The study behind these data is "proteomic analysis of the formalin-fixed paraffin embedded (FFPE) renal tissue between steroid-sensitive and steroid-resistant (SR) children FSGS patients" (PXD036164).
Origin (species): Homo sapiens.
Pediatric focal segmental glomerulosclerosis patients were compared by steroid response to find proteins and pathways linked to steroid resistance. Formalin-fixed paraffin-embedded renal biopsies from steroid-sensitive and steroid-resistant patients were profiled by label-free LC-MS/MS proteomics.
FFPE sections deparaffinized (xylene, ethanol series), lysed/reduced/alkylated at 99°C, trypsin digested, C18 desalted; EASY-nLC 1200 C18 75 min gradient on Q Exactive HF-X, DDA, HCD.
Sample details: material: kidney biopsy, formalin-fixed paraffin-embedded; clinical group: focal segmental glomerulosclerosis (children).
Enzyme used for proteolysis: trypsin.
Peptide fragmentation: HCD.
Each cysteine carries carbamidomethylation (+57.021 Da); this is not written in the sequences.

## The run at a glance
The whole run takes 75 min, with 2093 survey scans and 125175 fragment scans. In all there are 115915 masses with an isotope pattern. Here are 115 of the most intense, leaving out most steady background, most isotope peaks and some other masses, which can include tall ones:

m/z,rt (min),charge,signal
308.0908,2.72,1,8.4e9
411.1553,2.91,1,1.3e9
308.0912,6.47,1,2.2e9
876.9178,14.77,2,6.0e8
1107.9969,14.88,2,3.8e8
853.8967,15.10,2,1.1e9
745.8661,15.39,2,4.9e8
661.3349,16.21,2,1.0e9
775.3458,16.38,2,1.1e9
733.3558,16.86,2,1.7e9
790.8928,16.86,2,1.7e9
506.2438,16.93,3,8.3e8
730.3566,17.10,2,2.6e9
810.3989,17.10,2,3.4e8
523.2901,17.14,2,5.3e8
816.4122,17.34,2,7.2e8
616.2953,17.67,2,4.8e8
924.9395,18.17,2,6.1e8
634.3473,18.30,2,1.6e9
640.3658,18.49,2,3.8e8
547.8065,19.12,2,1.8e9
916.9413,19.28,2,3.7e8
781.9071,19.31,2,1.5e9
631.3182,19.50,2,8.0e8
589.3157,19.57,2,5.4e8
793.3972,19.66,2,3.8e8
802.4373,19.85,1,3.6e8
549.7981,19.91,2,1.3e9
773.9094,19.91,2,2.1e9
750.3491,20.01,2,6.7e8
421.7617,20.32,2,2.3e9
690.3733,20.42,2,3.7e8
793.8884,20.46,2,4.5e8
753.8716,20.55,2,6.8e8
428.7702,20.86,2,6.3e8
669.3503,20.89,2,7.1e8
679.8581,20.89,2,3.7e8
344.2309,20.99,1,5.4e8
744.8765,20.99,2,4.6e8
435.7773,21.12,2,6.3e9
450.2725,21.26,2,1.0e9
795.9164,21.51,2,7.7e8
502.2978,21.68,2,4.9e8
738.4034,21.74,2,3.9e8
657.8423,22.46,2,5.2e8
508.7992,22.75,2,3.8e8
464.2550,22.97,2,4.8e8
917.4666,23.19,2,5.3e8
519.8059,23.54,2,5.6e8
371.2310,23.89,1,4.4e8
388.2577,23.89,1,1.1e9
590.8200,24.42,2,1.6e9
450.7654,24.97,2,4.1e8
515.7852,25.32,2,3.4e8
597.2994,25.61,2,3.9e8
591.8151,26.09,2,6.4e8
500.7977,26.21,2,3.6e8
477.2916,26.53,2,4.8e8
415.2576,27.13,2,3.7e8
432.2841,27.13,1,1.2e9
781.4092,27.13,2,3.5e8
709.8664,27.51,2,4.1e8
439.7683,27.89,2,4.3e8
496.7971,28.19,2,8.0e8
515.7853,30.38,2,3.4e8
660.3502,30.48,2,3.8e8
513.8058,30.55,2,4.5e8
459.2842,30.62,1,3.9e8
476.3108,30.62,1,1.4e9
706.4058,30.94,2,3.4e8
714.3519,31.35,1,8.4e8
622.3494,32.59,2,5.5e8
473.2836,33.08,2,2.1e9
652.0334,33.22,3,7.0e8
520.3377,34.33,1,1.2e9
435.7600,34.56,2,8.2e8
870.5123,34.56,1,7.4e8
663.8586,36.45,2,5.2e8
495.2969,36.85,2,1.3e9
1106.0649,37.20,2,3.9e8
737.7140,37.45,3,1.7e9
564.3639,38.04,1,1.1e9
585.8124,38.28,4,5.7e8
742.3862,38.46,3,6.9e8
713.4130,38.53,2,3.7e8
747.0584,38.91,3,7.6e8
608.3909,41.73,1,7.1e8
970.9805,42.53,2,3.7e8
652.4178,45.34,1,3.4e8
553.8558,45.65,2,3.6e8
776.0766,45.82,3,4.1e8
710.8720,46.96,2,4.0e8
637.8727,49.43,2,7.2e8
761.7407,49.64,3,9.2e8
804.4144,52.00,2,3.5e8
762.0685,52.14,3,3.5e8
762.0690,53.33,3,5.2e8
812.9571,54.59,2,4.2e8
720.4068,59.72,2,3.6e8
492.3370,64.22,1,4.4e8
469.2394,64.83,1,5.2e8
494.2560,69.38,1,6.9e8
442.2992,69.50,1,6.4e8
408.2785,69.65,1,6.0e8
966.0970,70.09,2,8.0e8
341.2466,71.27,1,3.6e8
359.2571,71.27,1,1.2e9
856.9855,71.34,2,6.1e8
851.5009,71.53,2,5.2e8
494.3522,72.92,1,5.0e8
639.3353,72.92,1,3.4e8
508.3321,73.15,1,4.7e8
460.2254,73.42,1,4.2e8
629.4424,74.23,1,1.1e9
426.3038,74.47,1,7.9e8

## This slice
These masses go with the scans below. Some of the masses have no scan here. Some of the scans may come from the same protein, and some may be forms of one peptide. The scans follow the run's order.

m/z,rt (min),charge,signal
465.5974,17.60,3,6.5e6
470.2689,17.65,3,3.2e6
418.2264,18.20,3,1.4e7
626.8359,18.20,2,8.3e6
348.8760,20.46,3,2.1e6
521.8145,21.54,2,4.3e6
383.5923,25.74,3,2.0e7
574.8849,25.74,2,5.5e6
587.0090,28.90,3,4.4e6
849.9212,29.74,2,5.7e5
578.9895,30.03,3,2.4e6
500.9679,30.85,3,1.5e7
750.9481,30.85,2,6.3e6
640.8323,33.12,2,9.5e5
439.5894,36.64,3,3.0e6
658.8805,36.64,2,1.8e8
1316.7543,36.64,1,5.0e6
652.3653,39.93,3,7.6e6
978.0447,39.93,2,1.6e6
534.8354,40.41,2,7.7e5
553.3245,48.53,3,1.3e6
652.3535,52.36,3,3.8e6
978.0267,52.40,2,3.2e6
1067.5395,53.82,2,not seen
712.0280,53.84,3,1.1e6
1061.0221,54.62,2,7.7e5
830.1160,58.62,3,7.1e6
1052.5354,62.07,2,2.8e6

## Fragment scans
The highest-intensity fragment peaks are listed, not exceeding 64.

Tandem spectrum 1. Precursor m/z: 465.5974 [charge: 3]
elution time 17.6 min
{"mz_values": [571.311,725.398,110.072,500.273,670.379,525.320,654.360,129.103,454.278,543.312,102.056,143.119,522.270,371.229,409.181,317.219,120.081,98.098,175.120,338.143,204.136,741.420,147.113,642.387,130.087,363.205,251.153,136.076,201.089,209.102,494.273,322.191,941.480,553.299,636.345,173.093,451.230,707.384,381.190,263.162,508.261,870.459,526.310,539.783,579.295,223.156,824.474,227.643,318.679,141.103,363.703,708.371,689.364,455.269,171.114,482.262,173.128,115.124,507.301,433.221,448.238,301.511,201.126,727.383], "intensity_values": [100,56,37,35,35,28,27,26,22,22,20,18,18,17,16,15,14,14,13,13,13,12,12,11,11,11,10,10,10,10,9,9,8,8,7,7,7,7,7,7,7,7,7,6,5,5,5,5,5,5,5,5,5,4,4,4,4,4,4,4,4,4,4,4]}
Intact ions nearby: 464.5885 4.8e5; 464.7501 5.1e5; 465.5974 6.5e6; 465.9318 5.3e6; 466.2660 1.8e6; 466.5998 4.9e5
Ion assignments: y1 +K 147.11; y2 +G 204.14; y3 +L 317.22; y4 +H 454.28; y4++ 227.64; y5 +A 525.32; y5++ 263.16; y6 +E 654.36; y7 +A 725.40; y7++ 363.21; y8 +V 824.47; b3 +K[+14.0157]LD 371.23; b4 +E 500.27; b5 +A 571.31; b6 +V 670.38; b7 +A 741.42; b8 +E 870.46; b10++ +AH 539.78; y1-H2O 129.10; y1-NH3 130.09; y6-H2O 636.35; y6-H2O++ 318.68; y7-H2O 707.38; y7-NH3 708.37; b4-H2O 482.26; b5-H2O 553.30; a1 115.12; a5 543.31; a6 642.39; int AV-CO 143.12; int AV 171.11; int EA-CO 173.09; int EA 201.09; int AH 209.10; int HL-CO 223.16; int HL 251.15; int AHL 322.19; int AEAH 409.18; int EAHL 451.23; Imm-E 102.06; Imm-H 110.07
Peptide call: K[+14.0157]LDEAVAEAHLGK
Conf.: highly likely
Other possibilities: none close
Protein: Adenosylhomocysteinase (AHCY, P23526)

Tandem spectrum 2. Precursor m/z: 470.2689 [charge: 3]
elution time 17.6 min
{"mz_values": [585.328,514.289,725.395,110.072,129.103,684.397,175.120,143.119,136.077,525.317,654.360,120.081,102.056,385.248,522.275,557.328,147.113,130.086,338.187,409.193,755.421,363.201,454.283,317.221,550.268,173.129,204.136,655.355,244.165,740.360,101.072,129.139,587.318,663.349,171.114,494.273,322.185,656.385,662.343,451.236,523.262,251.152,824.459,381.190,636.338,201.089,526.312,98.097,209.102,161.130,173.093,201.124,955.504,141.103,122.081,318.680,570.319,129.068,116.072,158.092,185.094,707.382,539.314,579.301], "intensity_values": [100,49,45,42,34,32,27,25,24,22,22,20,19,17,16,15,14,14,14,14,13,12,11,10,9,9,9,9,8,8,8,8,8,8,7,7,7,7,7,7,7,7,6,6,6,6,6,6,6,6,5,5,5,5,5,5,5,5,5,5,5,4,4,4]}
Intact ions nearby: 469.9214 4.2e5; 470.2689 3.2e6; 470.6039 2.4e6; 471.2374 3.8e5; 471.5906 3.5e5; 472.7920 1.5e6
Ion assignments: no assignments
Peptide call: none found

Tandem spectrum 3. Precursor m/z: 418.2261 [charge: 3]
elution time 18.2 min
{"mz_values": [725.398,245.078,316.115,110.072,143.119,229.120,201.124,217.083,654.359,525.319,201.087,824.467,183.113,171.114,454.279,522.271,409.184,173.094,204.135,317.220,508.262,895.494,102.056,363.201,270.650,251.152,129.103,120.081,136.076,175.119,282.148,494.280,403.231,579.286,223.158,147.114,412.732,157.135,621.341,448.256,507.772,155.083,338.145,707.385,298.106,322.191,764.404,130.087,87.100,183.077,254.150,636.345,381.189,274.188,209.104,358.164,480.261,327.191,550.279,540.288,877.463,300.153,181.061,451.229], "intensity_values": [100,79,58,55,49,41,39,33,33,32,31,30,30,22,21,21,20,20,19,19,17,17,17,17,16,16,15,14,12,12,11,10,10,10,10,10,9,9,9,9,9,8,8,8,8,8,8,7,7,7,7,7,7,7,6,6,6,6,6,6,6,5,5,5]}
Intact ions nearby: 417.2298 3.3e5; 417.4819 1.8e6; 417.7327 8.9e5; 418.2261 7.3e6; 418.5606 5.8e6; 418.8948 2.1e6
Relative to scan 1, the neutral mass is about 142.11 Da lighter. The peaks in common include scan 1's y2, y3, y4, y5, y6, y7, y7++ and y8. Moved by the same mass: that scan's b3 to 229.12 (b2 here), b4 to 358.16 (b3 here).
Ion assignments: y1 +K 147.11; y2 +G 204.14; y3 +L 317.22; y4 +H 454.28; y5 +A 525.32; y6 +E 654.36; y7 +A 725.40; y7++ 363.20; y8 +V 824.47; y8++ 412.73; y9++ +A 448.26; b2 +LD 229.12; b3 +E 358.16; y1-H2O 129.10; y1-NH3 130.09; y6-H2O 636.35; y7-H2O 707.39; a2 201.12; int AV-CO 143.12; int AV 171.11; int EA-CO 173.09; int EA-H2O 183.08; int EA 201.09; int AH 209.10; int DE-CO 217.08; int HL-CO 223.16; int DE 245.08; int HL 251.15; int DEA-H2O 298.11; int DEA 316.12; int AHL 322.19; int EAH 338.15; int AEAH 409.18; int EAHL 451.23; Imm-E 102.06; Imm-H 110.07
Peptide call: LDEAVAEAHLGK
Conf.: almost certain
Other possibilities: none close
Protein: Adenosylhomocysteinase (AHCY, P23526)

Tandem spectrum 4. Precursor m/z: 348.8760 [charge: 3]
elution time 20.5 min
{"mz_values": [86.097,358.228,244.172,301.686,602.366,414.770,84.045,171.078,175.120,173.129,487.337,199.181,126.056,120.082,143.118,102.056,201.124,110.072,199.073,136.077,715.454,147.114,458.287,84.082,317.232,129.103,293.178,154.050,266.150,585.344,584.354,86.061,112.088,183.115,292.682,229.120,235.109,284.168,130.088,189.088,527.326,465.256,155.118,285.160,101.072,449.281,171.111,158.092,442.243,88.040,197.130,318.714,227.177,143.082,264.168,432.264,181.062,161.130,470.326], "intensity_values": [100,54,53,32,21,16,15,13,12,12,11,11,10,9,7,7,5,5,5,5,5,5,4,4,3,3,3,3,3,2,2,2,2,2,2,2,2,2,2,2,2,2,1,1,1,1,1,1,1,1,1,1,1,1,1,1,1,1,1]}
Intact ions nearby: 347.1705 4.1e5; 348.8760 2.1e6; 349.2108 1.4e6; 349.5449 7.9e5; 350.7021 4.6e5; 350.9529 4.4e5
Ion assignments: y1 +R 175.12; y2 +K[+14.0157] 317.23; y4 +GI 487.34; y4++ 244.17; y5 +D 602.37; y5++ 301.69; y6 +I 715.45; y6++ 358.23; y7++ +L 414.77; y8++ +S 458.29; y1-NH3 158.09; y5-H2O 584.35; y5-NH3 585.34; y5-H2O++ 292.68; y8-H2O++ 449.28; b2-H2O 199.07; a1 102.06; a2 189.09; int SL-CO 173.13; int SL-H2O 183.12; int LI-CO 199.18; int SL 201.12; int LI 227.18; int ID 229.12; Imm-E-H2O 84.05; Imm-L/I 86.10; Imm-D 88.04; Imm-R-NH3 112.09
Peptide call: ESLIDGIK[+14.0157]R
Conf.: more likely than not
Other possibilities: ESILDGLK[+14.0157]R (less likely)
The sequence fits with Ile and with Leu.
Protein: Adenosylhomocysteinase (AHCY, P23526) (or a close relative)

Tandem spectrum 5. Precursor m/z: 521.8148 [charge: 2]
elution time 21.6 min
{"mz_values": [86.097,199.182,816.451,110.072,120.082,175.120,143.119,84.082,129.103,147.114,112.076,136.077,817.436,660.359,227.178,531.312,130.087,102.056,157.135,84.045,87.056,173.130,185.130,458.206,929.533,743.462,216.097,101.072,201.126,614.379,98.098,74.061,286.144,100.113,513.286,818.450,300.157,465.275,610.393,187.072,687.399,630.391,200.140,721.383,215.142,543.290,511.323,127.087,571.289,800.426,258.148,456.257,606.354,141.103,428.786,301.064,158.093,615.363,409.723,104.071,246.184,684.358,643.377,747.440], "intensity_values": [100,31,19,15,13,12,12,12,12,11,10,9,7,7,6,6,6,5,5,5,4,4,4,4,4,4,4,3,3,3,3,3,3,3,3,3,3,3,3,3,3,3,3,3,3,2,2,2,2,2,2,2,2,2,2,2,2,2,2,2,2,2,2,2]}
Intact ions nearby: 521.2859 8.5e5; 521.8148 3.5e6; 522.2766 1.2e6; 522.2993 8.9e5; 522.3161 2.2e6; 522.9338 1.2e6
Ion assignments: y1 +K 147.11; y2 +V 246.18; y5 +GDI 531.31; y6 +E 660.36; y7 +K[+27.9949] 816.45; y8 +I 929.53; y8++ 465.28; b2 +LI 227.18; b6 684.36; y1-H2O 129.10; y1-NH3 130.09; a2 199.18; int EG 187.07; int K[+27.9949]E-CO 258.15; int K[+27.9949]E 286.14; Imm-E-H2O 84.05; Imm-K-NH3 84.08; Imm-L/I 86.10; Imm-E 102.06
Peptide call: LIK[+27.9949]EGDIVK
Conf.: more likely than not
Other possibilities: ILK[+27.9949]EGDLVK (less likely)
The sequence fits with Ile and with Leu.
Protein: ATP synthase F(1) complex subunit alpha, mitochondrial (ATP5F1A, P25705) (or a close relative)

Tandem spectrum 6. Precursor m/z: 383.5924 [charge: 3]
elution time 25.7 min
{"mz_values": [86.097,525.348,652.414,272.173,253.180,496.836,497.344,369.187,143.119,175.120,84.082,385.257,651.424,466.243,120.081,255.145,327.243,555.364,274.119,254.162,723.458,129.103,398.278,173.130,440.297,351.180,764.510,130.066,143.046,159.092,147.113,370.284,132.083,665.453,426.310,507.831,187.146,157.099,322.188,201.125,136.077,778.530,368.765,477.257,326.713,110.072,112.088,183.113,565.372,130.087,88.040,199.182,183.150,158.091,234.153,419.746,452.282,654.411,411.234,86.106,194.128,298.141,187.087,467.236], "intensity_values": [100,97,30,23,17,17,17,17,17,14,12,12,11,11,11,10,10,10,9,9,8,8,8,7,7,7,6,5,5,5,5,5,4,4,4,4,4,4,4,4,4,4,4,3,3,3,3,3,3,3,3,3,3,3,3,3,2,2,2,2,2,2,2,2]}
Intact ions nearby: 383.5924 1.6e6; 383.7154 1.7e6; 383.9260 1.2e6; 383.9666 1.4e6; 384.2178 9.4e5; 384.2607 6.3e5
Ion assignments: y1 +R 175.12; y2 +P 272.17; y3 +I 385.26; y5 +GI 555.36; y6 +P 652.41; y6++ 326.71; y7 +A 723.46; y8++ +K[+28.0313] 440.30; y9++ +L 496.84; y10++ +G 525.35; b2 +VG 157.10; b4 +LK[+28.0313] 426.31; b5 +A 497.34; b7 +PG 651.42; b8 +I 764.51; y1-NH3 158.09; y2-H2O 254.16; y2-NH3 255.15; a2 129.10; int GLK[+28.0313] 327.24; int GLK[+28.0313]A 398.28; Imm-L/I 86.10; Imm-R-NH3 112.09
Peptide call: VGLK[+28.0313]APGIIPR
Conf.: highly likely
Other possibilities: none close
Protein: ATP synthase F(1) complex subunit alpha, mitochondrial (ATP5F1A, P25705)

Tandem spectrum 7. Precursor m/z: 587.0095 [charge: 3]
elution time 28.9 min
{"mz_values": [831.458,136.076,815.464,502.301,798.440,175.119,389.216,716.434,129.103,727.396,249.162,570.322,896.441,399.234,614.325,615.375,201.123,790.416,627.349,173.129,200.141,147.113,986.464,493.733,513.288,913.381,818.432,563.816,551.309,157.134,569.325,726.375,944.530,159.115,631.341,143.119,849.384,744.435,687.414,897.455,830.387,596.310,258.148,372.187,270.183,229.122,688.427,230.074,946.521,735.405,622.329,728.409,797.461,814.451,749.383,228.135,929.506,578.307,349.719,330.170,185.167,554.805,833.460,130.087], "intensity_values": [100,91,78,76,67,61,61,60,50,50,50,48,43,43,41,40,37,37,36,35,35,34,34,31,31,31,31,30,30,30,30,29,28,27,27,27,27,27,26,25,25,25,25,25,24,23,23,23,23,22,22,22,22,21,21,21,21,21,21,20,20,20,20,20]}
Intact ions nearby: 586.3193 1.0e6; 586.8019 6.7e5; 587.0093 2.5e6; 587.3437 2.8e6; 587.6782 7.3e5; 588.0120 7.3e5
Ion assignments: y1 +K 147.11; y3 +NQ 389.22; y4 +I 502.30; y5 +I 615.38; y6 +T 716.43; y7 +D 831.46; y8 +I 944.53; b6 631.34; b7 +I 744.44; b8 +A 815.46; y1-H2O 129.10; y1-NH3 130.09; y2-NH3 258.15; y3-NH3 372.19; y6-H2O++ 349.72; b6-NH3 614.33; b7-NH3 727.40; b8-H2O 797.46; b8-NH3 798.44; b8-H2O++ 399.23; b10-H2O++ 513.29; b11-H2O++ 563.82; int SI-CO 173.13; int IN-CO 200.14; int SI 201.12; int IN 228.14; int IDT 330.17
Peptide call: QTGK[+28.0313]TSIAIDTIINQK
Conf.: highly likely
Other possibilities: none close
Protein: ATP synthase F(1) complex subunit alpha, mitochondrial (ATP5F1A, P25705)

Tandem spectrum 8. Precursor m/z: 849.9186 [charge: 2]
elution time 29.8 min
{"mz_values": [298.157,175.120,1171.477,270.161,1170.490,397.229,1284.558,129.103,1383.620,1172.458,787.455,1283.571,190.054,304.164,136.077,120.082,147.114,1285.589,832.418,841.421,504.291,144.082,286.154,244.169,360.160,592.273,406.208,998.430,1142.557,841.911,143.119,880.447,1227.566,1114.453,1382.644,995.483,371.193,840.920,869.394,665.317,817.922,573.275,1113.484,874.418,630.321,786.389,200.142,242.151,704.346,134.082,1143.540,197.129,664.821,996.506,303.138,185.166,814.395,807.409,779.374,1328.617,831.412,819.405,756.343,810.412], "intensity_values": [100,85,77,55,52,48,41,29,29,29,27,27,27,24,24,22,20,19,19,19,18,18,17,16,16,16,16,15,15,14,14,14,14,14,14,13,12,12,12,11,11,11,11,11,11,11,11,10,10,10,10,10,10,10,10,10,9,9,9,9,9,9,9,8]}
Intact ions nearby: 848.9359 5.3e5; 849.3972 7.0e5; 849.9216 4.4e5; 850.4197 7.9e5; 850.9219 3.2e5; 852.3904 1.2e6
Ion assignments: y1 +K 147.11; y8 880.45; y9 +D 995.48; y10 +F 1142.56; y11 +W 1328.62; y11++ 664.82; y14++ +AVE 814.40; b3 +AAV 242.15; b4 +E 371.19; b6 +WF 704.35; y1-H2O 129.10; p-H2O++ 840.92; Imm-F 120.08; y11++ isotope 665.32; p-H2O++ isotope 841.42
Peptide call: AAVEWFDGK[+14.0157]DFQGSK
Conf.: less likely
Other possibilities: AAVEWFDGKD[+14.0157]FQGSK (less likely)
The doubt is over which residue is modified.
Protein: RNA-binding protein EWS (EWSR1, Q01844), if the peptide is right

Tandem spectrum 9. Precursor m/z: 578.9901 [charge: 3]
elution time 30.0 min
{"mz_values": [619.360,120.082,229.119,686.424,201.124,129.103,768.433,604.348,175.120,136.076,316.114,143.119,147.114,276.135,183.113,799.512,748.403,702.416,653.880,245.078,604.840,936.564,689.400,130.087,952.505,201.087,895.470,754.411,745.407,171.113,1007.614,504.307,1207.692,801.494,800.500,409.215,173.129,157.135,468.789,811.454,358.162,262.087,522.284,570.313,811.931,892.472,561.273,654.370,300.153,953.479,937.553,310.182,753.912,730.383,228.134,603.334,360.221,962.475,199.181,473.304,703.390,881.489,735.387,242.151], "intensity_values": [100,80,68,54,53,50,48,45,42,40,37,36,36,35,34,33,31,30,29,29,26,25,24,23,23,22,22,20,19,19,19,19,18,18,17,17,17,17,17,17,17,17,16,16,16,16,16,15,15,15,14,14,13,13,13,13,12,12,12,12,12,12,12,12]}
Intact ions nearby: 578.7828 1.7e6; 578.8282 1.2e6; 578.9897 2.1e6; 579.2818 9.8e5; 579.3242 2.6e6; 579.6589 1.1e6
Against scan 3, the neutral mass is about 482.29 Da heavier. Shared peaks include that scan's b2, b3 and y1. Moved by the same mass: scan 3's y2 to 686.42 (y6 here), y3 to 799.51 (y7 here), y4 to 936.56 (y8 here), y5 to 1007.61 (y9 here), y7 to 1207.69 (y11 here).
Ion assignments: y1 +K 147.11; y3 +NV 360.22; y4 +L 473.30; y6 +GK[+27.9949] 686.42; y7 +L 799.51; y8 +H 936.56; y8++ 468.79; y9 +A 1007.61; y9++ 504.31; y11 +AE 1207.69; y11++ 604.35; y12++ +V 653.88; y13++ +A 689.40; y14++ +E 753.91; b2 +LD 229.12; b3 +E 358.16; y1-H2O 129.10; y1-NH3 130.09; y14-NH3++ 745.41; a2 201.12; int AVA 242.15; int DEA 316.11; y14++ isotope 754.41
Peptide call: LDEAVAEAHLGK[+27.9949]LNVK
Conf.: highly likely
Other possibilities: none close
Protein: Adenosylhomocysteinase (AHCY, P23526)

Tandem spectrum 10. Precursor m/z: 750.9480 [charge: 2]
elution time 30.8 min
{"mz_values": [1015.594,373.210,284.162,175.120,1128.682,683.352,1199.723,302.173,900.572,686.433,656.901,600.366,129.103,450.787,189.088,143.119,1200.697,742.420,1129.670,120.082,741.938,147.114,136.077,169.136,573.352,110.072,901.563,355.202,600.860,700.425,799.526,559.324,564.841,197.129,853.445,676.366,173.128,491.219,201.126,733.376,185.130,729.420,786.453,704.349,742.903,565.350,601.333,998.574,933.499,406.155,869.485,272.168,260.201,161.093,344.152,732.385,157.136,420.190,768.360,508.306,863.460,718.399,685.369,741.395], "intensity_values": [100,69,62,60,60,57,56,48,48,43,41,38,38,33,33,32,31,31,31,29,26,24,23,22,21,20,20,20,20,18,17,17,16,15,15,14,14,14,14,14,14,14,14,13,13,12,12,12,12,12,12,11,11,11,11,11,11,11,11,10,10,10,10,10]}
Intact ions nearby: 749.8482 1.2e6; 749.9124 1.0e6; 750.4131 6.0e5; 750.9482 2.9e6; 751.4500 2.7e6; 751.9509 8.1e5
Ion assignments: y1 +R 175.12; y4 +NQK[+28.0313] 573.35; y5 +I 686.43; y6 +I 799.53; y7 +T 900.57; y7++ 450.79; y8 +D 1015.59; y8++ 508.31; y9 +I 1128.68; y9++ 564.84; y10 +A 1199.72; y10++ 600.37; y11++ +I 656.90; y12++ +S 700.43; b2 +TS 189.09; b3 +I 302.17; b4 +A 373.21; b6 +ID 601.33; y8-NH3 998.57; b3-H2O 284.16; b4-H2O 355.20; a2 161.09; p-H2O++ 741.94; p-NH3++ 742.42; int IA-CO 157.14; int IA 185.13; int SI 201.13
Peptide call: TSIAIDTIINQK[+28.0313]R
Conf.: highly likely
Other possibilities: none close
Protein: ATP synthase F(1) complex subunit alpha, mitochondrial (ATP5F1A, P25705)

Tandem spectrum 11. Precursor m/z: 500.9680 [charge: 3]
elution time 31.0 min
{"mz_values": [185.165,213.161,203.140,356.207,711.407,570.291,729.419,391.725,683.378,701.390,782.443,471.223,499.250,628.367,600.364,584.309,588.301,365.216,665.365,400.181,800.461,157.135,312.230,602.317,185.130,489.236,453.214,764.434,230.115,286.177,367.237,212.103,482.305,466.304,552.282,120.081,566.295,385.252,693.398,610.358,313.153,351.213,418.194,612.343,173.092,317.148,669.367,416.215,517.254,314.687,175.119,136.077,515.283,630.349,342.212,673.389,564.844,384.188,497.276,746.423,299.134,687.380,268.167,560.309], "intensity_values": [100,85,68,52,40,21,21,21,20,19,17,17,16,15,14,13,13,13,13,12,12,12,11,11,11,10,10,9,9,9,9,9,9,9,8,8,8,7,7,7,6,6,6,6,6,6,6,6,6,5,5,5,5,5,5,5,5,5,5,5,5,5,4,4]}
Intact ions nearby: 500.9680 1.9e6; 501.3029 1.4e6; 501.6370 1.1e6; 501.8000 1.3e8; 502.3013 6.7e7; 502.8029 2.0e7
Ion assignments: y1 +R 175.12; y9++ 564.84; y10++ +A 600.36
Peptide call: TSIAIDTIINQK[+28.0313]R
Conf.: less likely
Other possibilities: none close
Protein: ATP synthase F(1) complex subunit alpha, mitochondrial (ATP5F1A, P25705), if the peptide is right

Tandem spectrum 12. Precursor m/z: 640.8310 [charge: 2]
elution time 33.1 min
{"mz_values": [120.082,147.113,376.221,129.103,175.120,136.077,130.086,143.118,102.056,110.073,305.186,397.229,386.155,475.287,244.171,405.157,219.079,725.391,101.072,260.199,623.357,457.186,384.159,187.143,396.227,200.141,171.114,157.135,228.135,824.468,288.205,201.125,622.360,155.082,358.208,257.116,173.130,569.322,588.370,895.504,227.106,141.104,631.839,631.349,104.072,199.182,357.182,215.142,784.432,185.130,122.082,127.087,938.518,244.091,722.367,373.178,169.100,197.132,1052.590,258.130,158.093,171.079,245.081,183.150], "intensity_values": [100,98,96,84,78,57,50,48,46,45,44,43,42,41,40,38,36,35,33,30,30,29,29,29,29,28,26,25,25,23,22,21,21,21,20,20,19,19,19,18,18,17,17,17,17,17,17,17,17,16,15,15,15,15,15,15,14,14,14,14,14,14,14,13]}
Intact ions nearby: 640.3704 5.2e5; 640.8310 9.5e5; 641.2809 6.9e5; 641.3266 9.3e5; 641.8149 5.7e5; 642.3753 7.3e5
Ion assignments: y1 +K 147.11; y7 725.39; y8 +V 824.47; y9 +A 895.50; b2 +[+27.9949]-LD 257.12; b3 +E 386.16; b4 +A 457.19; y1-H2O 129.10; y1-NH3 130.09; Imm-E 102.06; Imm-H 110.07
Peptide call: [+27.9949]-LDEAVAEAHLGK
Conf.: less likely
Other possibilities: none close
Protein: Adenosylhomocysteinase (AHCY, P23526), if the peptide is right

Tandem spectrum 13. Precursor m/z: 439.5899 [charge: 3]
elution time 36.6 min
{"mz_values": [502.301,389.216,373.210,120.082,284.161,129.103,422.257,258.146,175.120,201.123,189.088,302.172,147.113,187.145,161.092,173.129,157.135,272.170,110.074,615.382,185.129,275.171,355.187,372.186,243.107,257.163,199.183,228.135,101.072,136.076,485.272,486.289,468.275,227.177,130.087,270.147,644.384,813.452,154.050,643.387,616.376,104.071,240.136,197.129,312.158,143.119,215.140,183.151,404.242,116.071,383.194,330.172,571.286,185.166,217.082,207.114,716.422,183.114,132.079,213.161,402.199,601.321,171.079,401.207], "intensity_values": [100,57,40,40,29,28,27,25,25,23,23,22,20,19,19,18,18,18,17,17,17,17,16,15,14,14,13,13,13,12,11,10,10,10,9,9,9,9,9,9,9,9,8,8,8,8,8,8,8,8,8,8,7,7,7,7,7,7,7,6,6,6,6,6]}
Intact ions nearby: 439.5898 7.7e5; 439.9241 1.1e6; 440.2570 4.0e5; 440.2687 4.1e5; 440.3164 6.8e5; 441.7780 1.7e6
Relative to scan 10, the neutral mass is about 184.13 Da lighter. The peaks in common include that scan's b2, b3, b4 and b6. Shifted by that mass: that scan's y4 to 389.22 (y3 here), y5 to 502.30 (y4 here), y6 to 615.38 (y5 here), y7 to 716.42 (y6 here).
Ion assignments: y1 +K 147.11; y2 +Q 275.17; y3 +N 389.22; y4 +I 502.30; y5 +I 615.38; y6 +T 716.42; b2 +TS 189.09; b3 +I 302.17; b4 +A 373.21; b5 +I 486.29; b6 +D 601.32; y1-H2O 129.10; y1-NH3 130.09; y2-H2O 257.16; y2-NH3 258.15; y3-NH3 372.19; y4-NH3 485.27; y7-H2O 813.45; b2-H2O 171.08; b3-H2O 284.16; a2 161.09; int IA-CO 157.14; int SI-CO 173.13; int SI-H2O 183.11; int IA 185.13; int TI-CO 187.15; int TI-H2O 197.13; int II-CO 199.18; int SI 201.12; int TI 215.14; int DT 217.08; int II 227.18; int IN 228.14; int NQ 243.11; int AIDT 401.21; Imm-Q 101.07
Peptide call: TSIAIDTIINQK
Conf.: almost certain
Other possibilities: none close
Protein: ATP synthase F(1) complex subunit alpha, mitochondrial (ATP5F1A, P25705)

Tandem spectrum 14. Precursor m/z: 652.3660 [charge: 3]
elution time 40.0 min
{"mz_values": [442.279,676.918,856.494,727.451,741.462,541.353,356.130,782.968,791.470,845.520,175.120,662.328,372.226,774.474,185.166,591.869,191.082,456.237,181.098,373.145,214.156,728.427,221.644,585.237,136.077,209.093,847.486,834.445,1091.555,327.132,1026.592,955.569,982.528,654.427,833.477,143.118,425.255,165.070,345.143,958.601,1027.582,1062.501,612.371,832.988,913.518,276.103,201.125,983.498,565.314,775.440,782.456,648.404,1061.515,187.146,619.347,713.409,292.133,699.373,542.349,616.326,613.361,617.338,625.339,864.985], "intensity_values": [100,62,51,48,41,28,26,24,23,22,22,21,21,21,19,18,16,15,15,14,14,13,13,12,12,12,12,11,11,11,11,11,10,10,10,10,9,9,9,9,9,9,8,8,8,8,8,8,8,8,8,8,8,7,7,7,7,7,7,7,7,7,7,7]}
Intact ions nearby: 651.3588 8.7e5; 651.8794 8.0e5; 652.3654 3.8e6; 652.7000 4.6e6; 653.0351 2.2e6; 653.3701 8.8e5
Ion assignments: y1 +R 175.12; y4 +PIG 442.28; y4++ 221.64; y5 +V 541.35; y6 +L 654.43; y7 +S 741.46; y8 +D 856.49; y9 +V 955.57; y10 +A 1026.59; y11++ +K[+28.0313] 591.87; y12++ +I 648.40; y13++ +G 676.92; y14++ +T 727.45; y15++ +Q 791.47; y16++ +M[+15.9949] 864.99; y17++ +P 913.52; y4-NH3 425.26; y15-H2O++ 782.46; y15-NH3++ 782.97; y16-CH4SO++ 832.99; b2-H2O 209.09; b3-H2O 356.13; b5-H2O 585.24; b8-H2O++ 456.24; b9-NH3 983.50; int SL 201.13; int M[+15.9949]Q 276.10
Peptide call: EPM[+15.9949]QTGIK[+28.0313]AVDSLVPIGR
Conf.: highly likely
Other possibilities: none close
Protein: ATP synthase F(1) complex subunit alpha, mitochondrial (ATP5F1A, P25705)

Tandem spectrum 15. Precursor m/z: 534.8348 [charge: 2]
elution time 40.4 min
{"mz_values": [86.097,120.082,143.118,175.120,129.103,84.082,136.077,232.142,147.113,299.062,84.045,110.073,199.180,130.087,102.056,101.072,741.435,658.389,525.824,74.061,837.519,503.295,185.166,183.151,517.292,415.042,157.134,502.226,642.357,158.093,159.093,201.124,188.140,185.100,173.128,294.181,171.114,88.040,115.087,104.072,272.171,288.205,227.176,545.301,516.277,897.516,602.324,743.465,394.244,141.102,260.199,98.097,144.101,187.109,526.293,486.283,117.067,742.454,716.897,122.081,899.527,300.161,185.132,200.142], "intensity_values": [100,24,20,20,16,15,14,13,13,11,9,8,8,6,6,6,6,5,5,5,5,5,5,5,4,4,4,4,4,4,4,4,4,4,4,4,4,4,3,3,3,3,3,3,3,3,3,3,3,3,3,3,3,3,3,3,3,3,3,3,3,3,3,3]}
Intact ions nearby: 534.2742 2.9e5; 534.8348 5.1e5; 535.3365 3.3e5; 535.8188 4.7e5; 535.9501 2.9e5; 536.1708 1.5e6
Ion assignments: y1 +R 175.12; y2 +G 232.14; y5 +LAE 545.30; y6 +L 658.39; b1 +[+27.9949]-R 185.10; b7 837.52; y1-NH3 158.09; b3-NH3 394.24; p-H2O++ 525.82; Imm-E-H2O 84.05; Imm-L/I 86.10; Imm-E 102.06
Peptide call: [+27.9949]-RIILLAEGR
Conf.: highly likely
Other possibilities: none close
Protein: Adenosylhomocysteinase (AHCY, P23526)

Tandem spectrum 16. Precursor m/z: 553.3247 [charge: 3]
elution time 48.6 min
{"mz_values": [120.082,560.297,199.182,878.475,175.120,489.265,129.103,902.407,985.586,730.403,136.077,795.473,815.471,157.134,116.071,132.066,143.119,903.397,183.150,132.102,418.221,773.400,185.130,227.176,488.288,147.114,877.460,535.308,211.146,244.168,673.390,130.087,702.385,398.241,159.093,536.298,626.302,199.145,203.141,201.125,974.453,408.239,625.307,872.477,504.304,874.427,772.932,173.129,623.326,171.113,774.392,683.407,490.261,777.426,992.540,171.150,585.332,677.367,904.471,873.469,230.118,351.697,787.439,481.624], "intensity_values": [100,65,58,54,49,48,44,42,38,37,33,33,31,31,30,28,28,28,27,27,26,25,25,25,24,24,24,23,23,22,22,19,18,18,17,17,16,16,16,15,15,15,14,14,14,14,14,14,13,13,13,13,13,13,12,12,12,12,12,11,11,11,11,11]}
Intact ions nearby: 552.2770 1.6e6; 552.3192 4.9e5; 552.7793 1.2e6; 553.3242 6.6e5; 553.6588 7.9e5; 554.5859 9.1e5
Ion assignments: y1 +R 175.12; y3 +WG 418.22; y4 +A 489.27; y5 +A 560.30; y6 +L 673.39; y7 +G 730.40; y14++ 772.93; b2 +LP 211.15; b7 815.47; b7++ 408.24; b9 +IG 985.59; a2 183.15; int PYK[+28.0313]VAD 702.39; Imm-Y 136.08; Imm-W 159.09
Peptide call: LPYK[+28.0313]VADIGLAAWGR
Conf.: more likely than not
Other possibilities: none close
Protein: Adenosylhomocysteinase (AHCY, P23526), if the peptide is right

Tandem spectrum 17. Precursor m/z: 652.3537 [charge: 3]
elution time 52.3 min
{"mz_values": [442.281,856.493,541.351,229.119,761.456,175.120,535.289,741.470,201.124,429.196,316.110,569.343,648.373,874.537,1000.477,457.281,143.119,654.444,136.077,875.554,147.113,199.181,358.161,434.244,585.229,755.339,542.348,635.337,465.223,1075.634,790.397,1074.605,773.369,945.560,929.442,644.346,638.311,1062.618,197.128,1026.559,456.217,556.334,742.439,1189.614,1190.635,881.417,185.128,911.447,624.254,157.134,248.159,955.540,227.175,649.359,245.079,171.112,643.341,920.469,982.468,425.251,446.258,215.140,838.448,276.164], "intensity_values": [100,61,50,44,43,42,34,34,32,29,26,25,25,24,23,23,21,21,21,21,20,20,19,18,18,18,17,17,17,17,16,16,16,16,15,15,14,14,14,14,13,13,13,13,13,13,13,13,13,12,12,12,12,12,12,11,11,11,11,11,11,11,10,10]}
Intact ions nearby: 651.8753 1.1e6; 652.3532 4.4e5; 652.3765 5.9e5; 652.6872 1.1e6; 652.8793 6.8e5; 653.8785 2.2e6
Ion assignments: y1 +R 175.12; y4 +PIG 442.28; y5 +V 541.35; y6 +L 654.44; y7 +S 741.47; y8 +D 856.49; y9 +V 955.54; b8 929.44; b8++ 465.22; b9 +A 1000.48; y4-NH3 425.25; b5-H2O 585.23; b7-H2O 755.34; b8-H2O 911.45; b8-H2O++ 456.22; b9-H2O 982.47
Peptide call: EPM[+15.9949]QTGIK[+27.9949]AVDSLVPIGR
Conf.: about even
Other possibilities: none close
Protein: ATP synthase F(1) complex subunit alpha, mitochondrial (ATP5F1A, P25705), if the peptide is right

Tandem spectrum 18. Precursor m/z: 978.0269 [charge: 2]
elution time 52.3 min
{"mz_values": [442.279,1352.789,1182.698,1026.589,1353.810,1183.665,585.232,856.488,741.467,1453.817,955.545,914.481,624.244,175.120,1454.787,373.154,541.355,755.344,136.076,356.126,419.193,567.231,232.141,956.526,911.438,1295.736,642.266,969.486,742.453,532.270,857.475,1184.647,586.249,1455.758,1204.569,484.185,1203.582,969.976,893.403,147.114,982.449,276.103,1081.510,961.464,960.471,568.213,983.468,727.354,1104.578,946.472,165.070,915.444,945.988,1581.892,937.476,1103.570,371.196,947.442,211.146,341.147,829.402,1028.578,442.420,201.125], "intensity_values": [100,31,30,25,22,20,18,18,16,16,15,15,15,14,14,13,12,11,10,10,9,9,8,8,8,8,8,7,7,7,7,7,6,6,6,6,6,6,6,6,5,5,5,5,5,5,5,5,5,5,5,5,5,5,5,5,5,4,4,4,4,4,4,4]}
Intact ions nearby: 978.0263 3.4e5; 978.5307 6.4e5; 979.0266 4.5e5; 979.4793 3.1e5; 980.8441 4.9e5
Same neutral mass as scan 14, in a different charge state, but 12 min later. A modification may sit on another residue here, which would move the fragments between the two sites. Recurring here: that scan's y1, y4, y5, y7, y8 and y10.
Ion assignments: y1 +R 175.12; y2 +G 232.14; y4 +PI 442.28; y5 +V 541.36; y7 +SL 741.47; y8 +D 856.49; y9 +V 955.55; y10 +A 1026.59; y11 +K[+27.9949] 1182.70; y13 +GI 1352.79; y14 +T 1453.82; y15 +Q 1581.89; b3-H2O 356.13; b4-H2O 484.19; b5-H2O 585.23; b6-H2O 642.27; b7-H2O 755.34; b8-H2O 911.44; b9-H2O 982.45; b9-NH3 983.47; p-NH3++ 969.49; int SL 201.13; int PI 211.15; int M[+15.9949]Q 276.10; int PM[+15.9949]Q 373.15
Peptide call: EPM[+15.9949]QTGIK[+27.9949]AVDSLVPIGR
Conf.: more likely than not
Other possibilities: EP[+15.9949]MQTGIK[+27.9949]AVDSLVPIGR (less likely)
The doubt is over which residue is modified.
Protein: ATP synthase F(1) complex subunit alpha, mitochondrial (ATP5F1A, P25705)

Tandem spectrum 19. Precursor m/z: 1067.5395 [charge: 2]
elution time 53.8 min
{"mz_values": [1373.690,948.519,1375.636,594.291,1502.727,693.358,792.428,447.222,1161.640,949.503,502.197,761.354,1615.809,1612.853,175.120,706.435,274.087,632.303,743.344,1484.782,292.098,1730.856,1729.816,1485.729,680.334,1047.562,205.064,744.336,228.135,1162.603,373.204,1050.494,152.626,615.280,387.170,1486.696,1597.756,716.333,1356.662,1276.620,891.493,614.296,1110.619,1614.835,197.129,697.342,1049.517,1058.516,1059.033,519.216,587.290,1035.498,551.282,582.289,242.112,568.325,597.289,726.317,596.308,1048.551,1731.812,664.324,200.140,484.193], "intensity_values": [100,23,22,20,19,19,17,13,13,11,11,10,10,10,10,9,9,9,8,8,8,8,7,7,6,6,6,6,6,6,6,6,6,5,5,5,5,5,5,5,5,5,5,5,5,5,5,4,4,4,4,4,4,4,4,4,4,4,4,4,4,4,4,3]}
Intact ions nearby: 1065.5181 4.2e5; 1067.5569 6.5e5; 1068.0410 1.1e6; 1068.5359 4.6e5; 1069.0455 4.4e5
Ion assignments: no assignments
Peptide call: none found

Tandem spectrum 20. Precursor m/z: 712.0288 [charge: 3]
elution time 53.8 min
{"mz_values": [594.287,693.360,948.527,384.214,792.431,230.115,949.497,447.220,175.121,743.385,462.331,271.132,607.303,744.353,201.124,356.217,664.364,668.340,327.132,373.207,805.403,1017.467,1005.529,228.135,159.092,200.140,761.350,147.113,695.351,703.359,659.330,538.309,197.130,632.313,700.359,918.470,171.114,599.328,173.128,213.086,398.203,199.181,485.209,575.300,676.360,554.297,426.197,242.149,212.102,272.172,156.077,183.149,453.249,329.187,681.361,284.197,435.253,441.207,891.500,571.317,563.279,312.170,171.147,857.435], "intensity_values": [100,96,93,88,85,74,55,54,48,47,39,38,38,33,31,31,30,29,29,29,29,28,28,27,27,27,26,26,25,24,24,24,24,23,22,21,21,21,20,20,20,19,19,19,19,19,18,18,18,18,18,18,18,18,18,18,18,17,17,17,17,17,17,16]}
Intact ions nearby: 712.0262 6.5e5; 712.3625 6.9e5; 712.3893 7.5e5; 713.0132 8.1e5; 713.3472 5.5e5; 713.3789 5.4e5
Ion assignments: no assignments
Peptide call: no peptide assigned

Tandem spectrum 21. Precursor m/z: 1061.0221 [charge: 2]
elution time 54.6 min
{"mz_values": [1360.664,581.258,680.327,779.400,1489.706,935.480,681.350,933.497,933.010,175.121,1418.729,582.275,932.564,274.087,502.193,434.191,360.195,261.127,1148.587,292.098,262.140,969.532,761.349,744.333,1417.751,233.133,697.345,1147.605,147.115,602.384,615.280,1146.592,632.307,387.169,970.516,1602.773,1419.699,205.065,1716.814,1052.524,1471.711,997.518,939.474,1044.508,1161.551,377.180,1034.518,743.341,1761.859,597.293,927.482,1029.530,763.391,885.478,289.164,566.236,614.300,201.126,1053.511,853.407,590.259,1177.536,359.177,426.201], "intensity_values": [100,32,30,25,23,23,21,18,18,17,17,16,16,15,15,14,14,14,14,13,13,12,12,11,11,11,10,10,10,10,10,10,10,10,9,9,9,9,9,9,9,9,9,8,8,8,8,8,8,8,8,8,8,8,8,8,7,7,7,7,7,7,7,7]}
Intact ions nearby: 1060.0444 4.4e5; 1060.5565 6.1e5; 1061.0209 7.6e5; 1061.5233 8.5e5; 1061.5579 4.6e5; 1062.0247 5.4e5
Ion assignments: y1 +K 147.12; y2 +D 262.14; y4 +GN[+0.9840] 434.19; y5 +F 581.26; y6 +V 680.33; y7 +V 779.40; y9 +GV 935.48; y11 +NV 1148.59; y13 +PD 1360.66; y14 +E 1489.71; y15 +L 1602.77; y16 +N 1716.81; b2 +GM[+15.9949] 205.07; b3 +S 292.10; b6 +LNL 632.31; b7 +E 761.35; y14-H2O 1471.71; b3-H2O 274.09; b4-H2O 387.17; b5-NH3 502.19; b6-H2O 614.30; b6-NH3 615.28; b7-H2O 743.34; b7-NH3 744.33; int PDNV 426.20
Peptide call: GM[+15.9949]SLNLEPDNVGVVVFGN[+0.9840]DK
Conf.: almost certain
Other possibilities: none close
Protein: ATP synthase F(1) complex subunit alpha, mitochondrial (ATP5F1A, P25705)

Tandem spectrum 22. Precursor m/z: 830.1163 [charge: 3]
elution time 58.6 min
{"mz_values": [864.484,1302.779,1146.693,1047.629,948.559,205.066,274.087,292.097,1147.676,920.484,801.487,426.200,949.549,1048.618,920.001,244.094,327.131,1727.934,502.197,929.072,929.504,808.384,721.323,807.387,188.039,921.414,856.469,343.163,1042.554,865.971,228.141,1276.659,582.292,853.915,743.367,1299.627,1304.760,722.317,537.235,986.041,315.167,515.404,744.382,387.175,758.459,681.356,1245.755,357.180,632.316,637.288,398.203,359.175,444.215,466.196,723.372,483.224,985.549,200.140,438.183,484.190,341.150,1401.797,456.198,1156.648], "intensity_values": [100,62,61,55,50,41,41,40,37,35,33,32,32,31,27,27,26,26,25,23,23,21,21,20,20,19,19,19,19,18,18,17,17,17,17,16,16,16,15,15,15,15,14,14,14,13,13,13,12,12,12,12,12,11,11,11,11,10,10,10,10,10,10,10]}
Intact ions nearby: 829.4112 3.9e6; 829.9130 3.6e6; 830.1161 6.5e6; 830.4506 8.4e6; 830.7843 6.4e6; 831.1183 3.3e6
Ion assignments: no assignments
Peptide call: none found

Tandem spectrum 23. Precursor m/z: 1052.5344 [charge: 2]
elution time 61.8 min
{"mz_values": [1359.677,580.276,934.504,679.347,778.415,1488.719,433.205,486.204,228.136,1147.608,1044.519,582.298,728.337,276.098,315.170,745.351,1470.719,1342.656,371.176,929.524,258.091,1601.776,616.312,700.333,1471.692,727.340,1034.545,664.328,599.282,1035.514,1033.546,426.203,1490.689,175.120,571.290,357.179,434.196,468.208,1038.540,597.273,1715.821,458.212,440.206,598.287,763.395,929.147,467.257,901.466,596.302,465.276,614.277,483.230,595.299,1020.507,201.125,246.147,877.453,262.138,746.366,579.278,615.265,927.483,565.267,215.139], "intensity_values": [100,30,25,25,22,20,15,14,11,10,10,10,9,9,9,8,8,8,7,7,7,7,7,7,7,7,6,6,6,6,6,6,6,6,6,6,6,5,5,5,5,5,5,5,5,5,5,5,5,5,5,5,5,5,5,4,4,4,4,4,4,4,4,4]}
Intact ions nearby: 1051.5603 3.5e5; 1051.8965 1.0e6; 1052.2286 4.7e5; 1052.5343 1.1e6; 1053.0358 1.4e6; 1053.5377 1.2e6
Ion assignments: y2 +DK 262.14; y4 +GN 433.21; y5 +F 580.28; y6 +V 679.35; y7 +V 778.42; y9 +GV 934.50; y11 +NV 1147.61; y13 +PD 1359.68; y14 +E 1488.72; b3 +GMS 276.10; b6 +LNL 616.31; b7 +E 745.35; y13-NH3 1342.66; y14-H2O 1470.72; y14-NH3 1471.69; b3-H2O 258.09; b4-H2O 371.18; b5-NH3 486.20; b6-NH3 599.28; b7-H2O 727.34; b7-NH3 728.34; int SL 201.13; int NLE 357.18
Peptide call: GMSLNLEPDNVGVVVFGNDK
Conf.: almost certain
Other possibilities: none close
Protein: ATP synthase F(1) complex subunit alpha, mitochondrial (ATP5F1A, P25705)

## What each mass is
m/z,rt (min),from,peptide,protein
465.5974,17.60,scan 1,K[+14.0157]LDEAVAEAHLGK,AHCY
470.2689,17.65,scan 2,unassigned,-
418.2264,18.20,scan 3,LDEAVAEAHLGK,AHCY
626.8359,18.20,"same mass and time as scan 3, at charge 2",LDEAVAEAHLGK,AHCY
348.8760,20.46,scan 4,ESLIDGIK[+14.0157]R (I or L uncertain),AHCY (or a close relative)
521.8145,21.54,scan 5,LIK[+27.9949]EGDIVK (I or L uncertain),ATP5F1A (or a close relative)
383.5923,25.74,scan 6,VGLK[+28.0313]APGIIPR,ATP5F1A
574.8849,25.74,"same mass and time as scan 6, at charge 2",VGLK[+28.0313]APGIIPR,ATP5F1A
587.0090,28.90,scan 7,QTGK[+28.0313]TSIAIDTIINQK,ATP5F1A
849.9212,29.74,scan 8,AAVEWFDGK[+14.0157]DFQGSK (only a guess),"EWSR1, if the peptide is right"
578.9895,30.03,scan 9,LDEAVAEAHLGK[+27.9949]LNVK,AHCY
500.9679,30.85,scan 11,TSIAIDTIINQK[+28.0313]R (only a guess),"ATP5F1A, if the peptide is right"
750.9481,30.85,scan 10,TSIAIDTIINQK[+28.0313]R,ATP5F1A
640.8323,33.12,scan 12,[+27.9949]-LDEAVAEAHLGK (only a guess),"AHCY, if the peptide is right"
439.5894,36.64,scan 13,TSIAIDTIINQK,ATP5F1A
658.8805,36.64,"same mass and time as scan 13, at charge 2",TSIAIDTIINQK,ATP5F1A
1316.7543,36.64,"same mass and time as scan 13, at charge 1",TSIAIDTIINQK,ATP5F1A
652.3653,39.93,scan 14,EPM[+15.9949]QTGIK[+28.0313]AVDSLVPIGR,ATP5F1A
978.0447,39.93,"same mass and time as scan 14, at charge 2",EPM[+15.9949]QTGIK[+28.0313]AVDSLVPIGR,ATP5F1A
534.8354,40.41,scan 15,[+27.9949]-RIILLAEGR,AHCY
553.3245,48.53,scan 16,LPYK[+28.0313]VADIGLAAWGR (uncertain),"AHCY, if the peptide is right"
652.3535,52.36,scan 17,EPM[+15.9949]QTGIK[+27.9949]AVDSLVPIGR (only a guess),"ATP5F1A, if the peptide is right"
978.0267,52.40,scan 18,EPM[+15.9949]QTGIK[+27.9949]AVDSLVPIGR (site uncertain),ATP5F1A
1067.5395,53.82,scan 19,unassigned,-
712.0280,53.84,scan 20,unassigned,-
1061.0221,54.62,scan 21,GM[+15.9949]SLNLEPDNVGVVVFGN[+0.9840]DK,ATP5F1A
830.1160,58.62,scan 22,unassigned,-
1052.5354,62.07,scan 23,GMSLNLEPDNVGVVVFGNDK,ATP5F1A

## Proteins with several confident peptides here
- Scans 1, 3, 4, 9 and 15: 5 peptides of Adenosylhomocysteinase (AHCY, P23526). These scans cover residues 197-205, 335-343 and 389-405 of its 432 residues. 1 of the peptides could also come from a close relative. Scans 12 and 16 may belong here too.
- Scans 5, 6, 7, 10, 13, 14, 18, 21 and 23: 7 peptides of ATP synthase F(1) complex subunit alpha, mitochondrial (ATP5F1A, P25705). These scans cover residues 104-132, 172-182, 187-204 and 215-231 of its 553 residues. 1 of the peptides could also come from a close relative. Scans 11 and 17 may belong here too.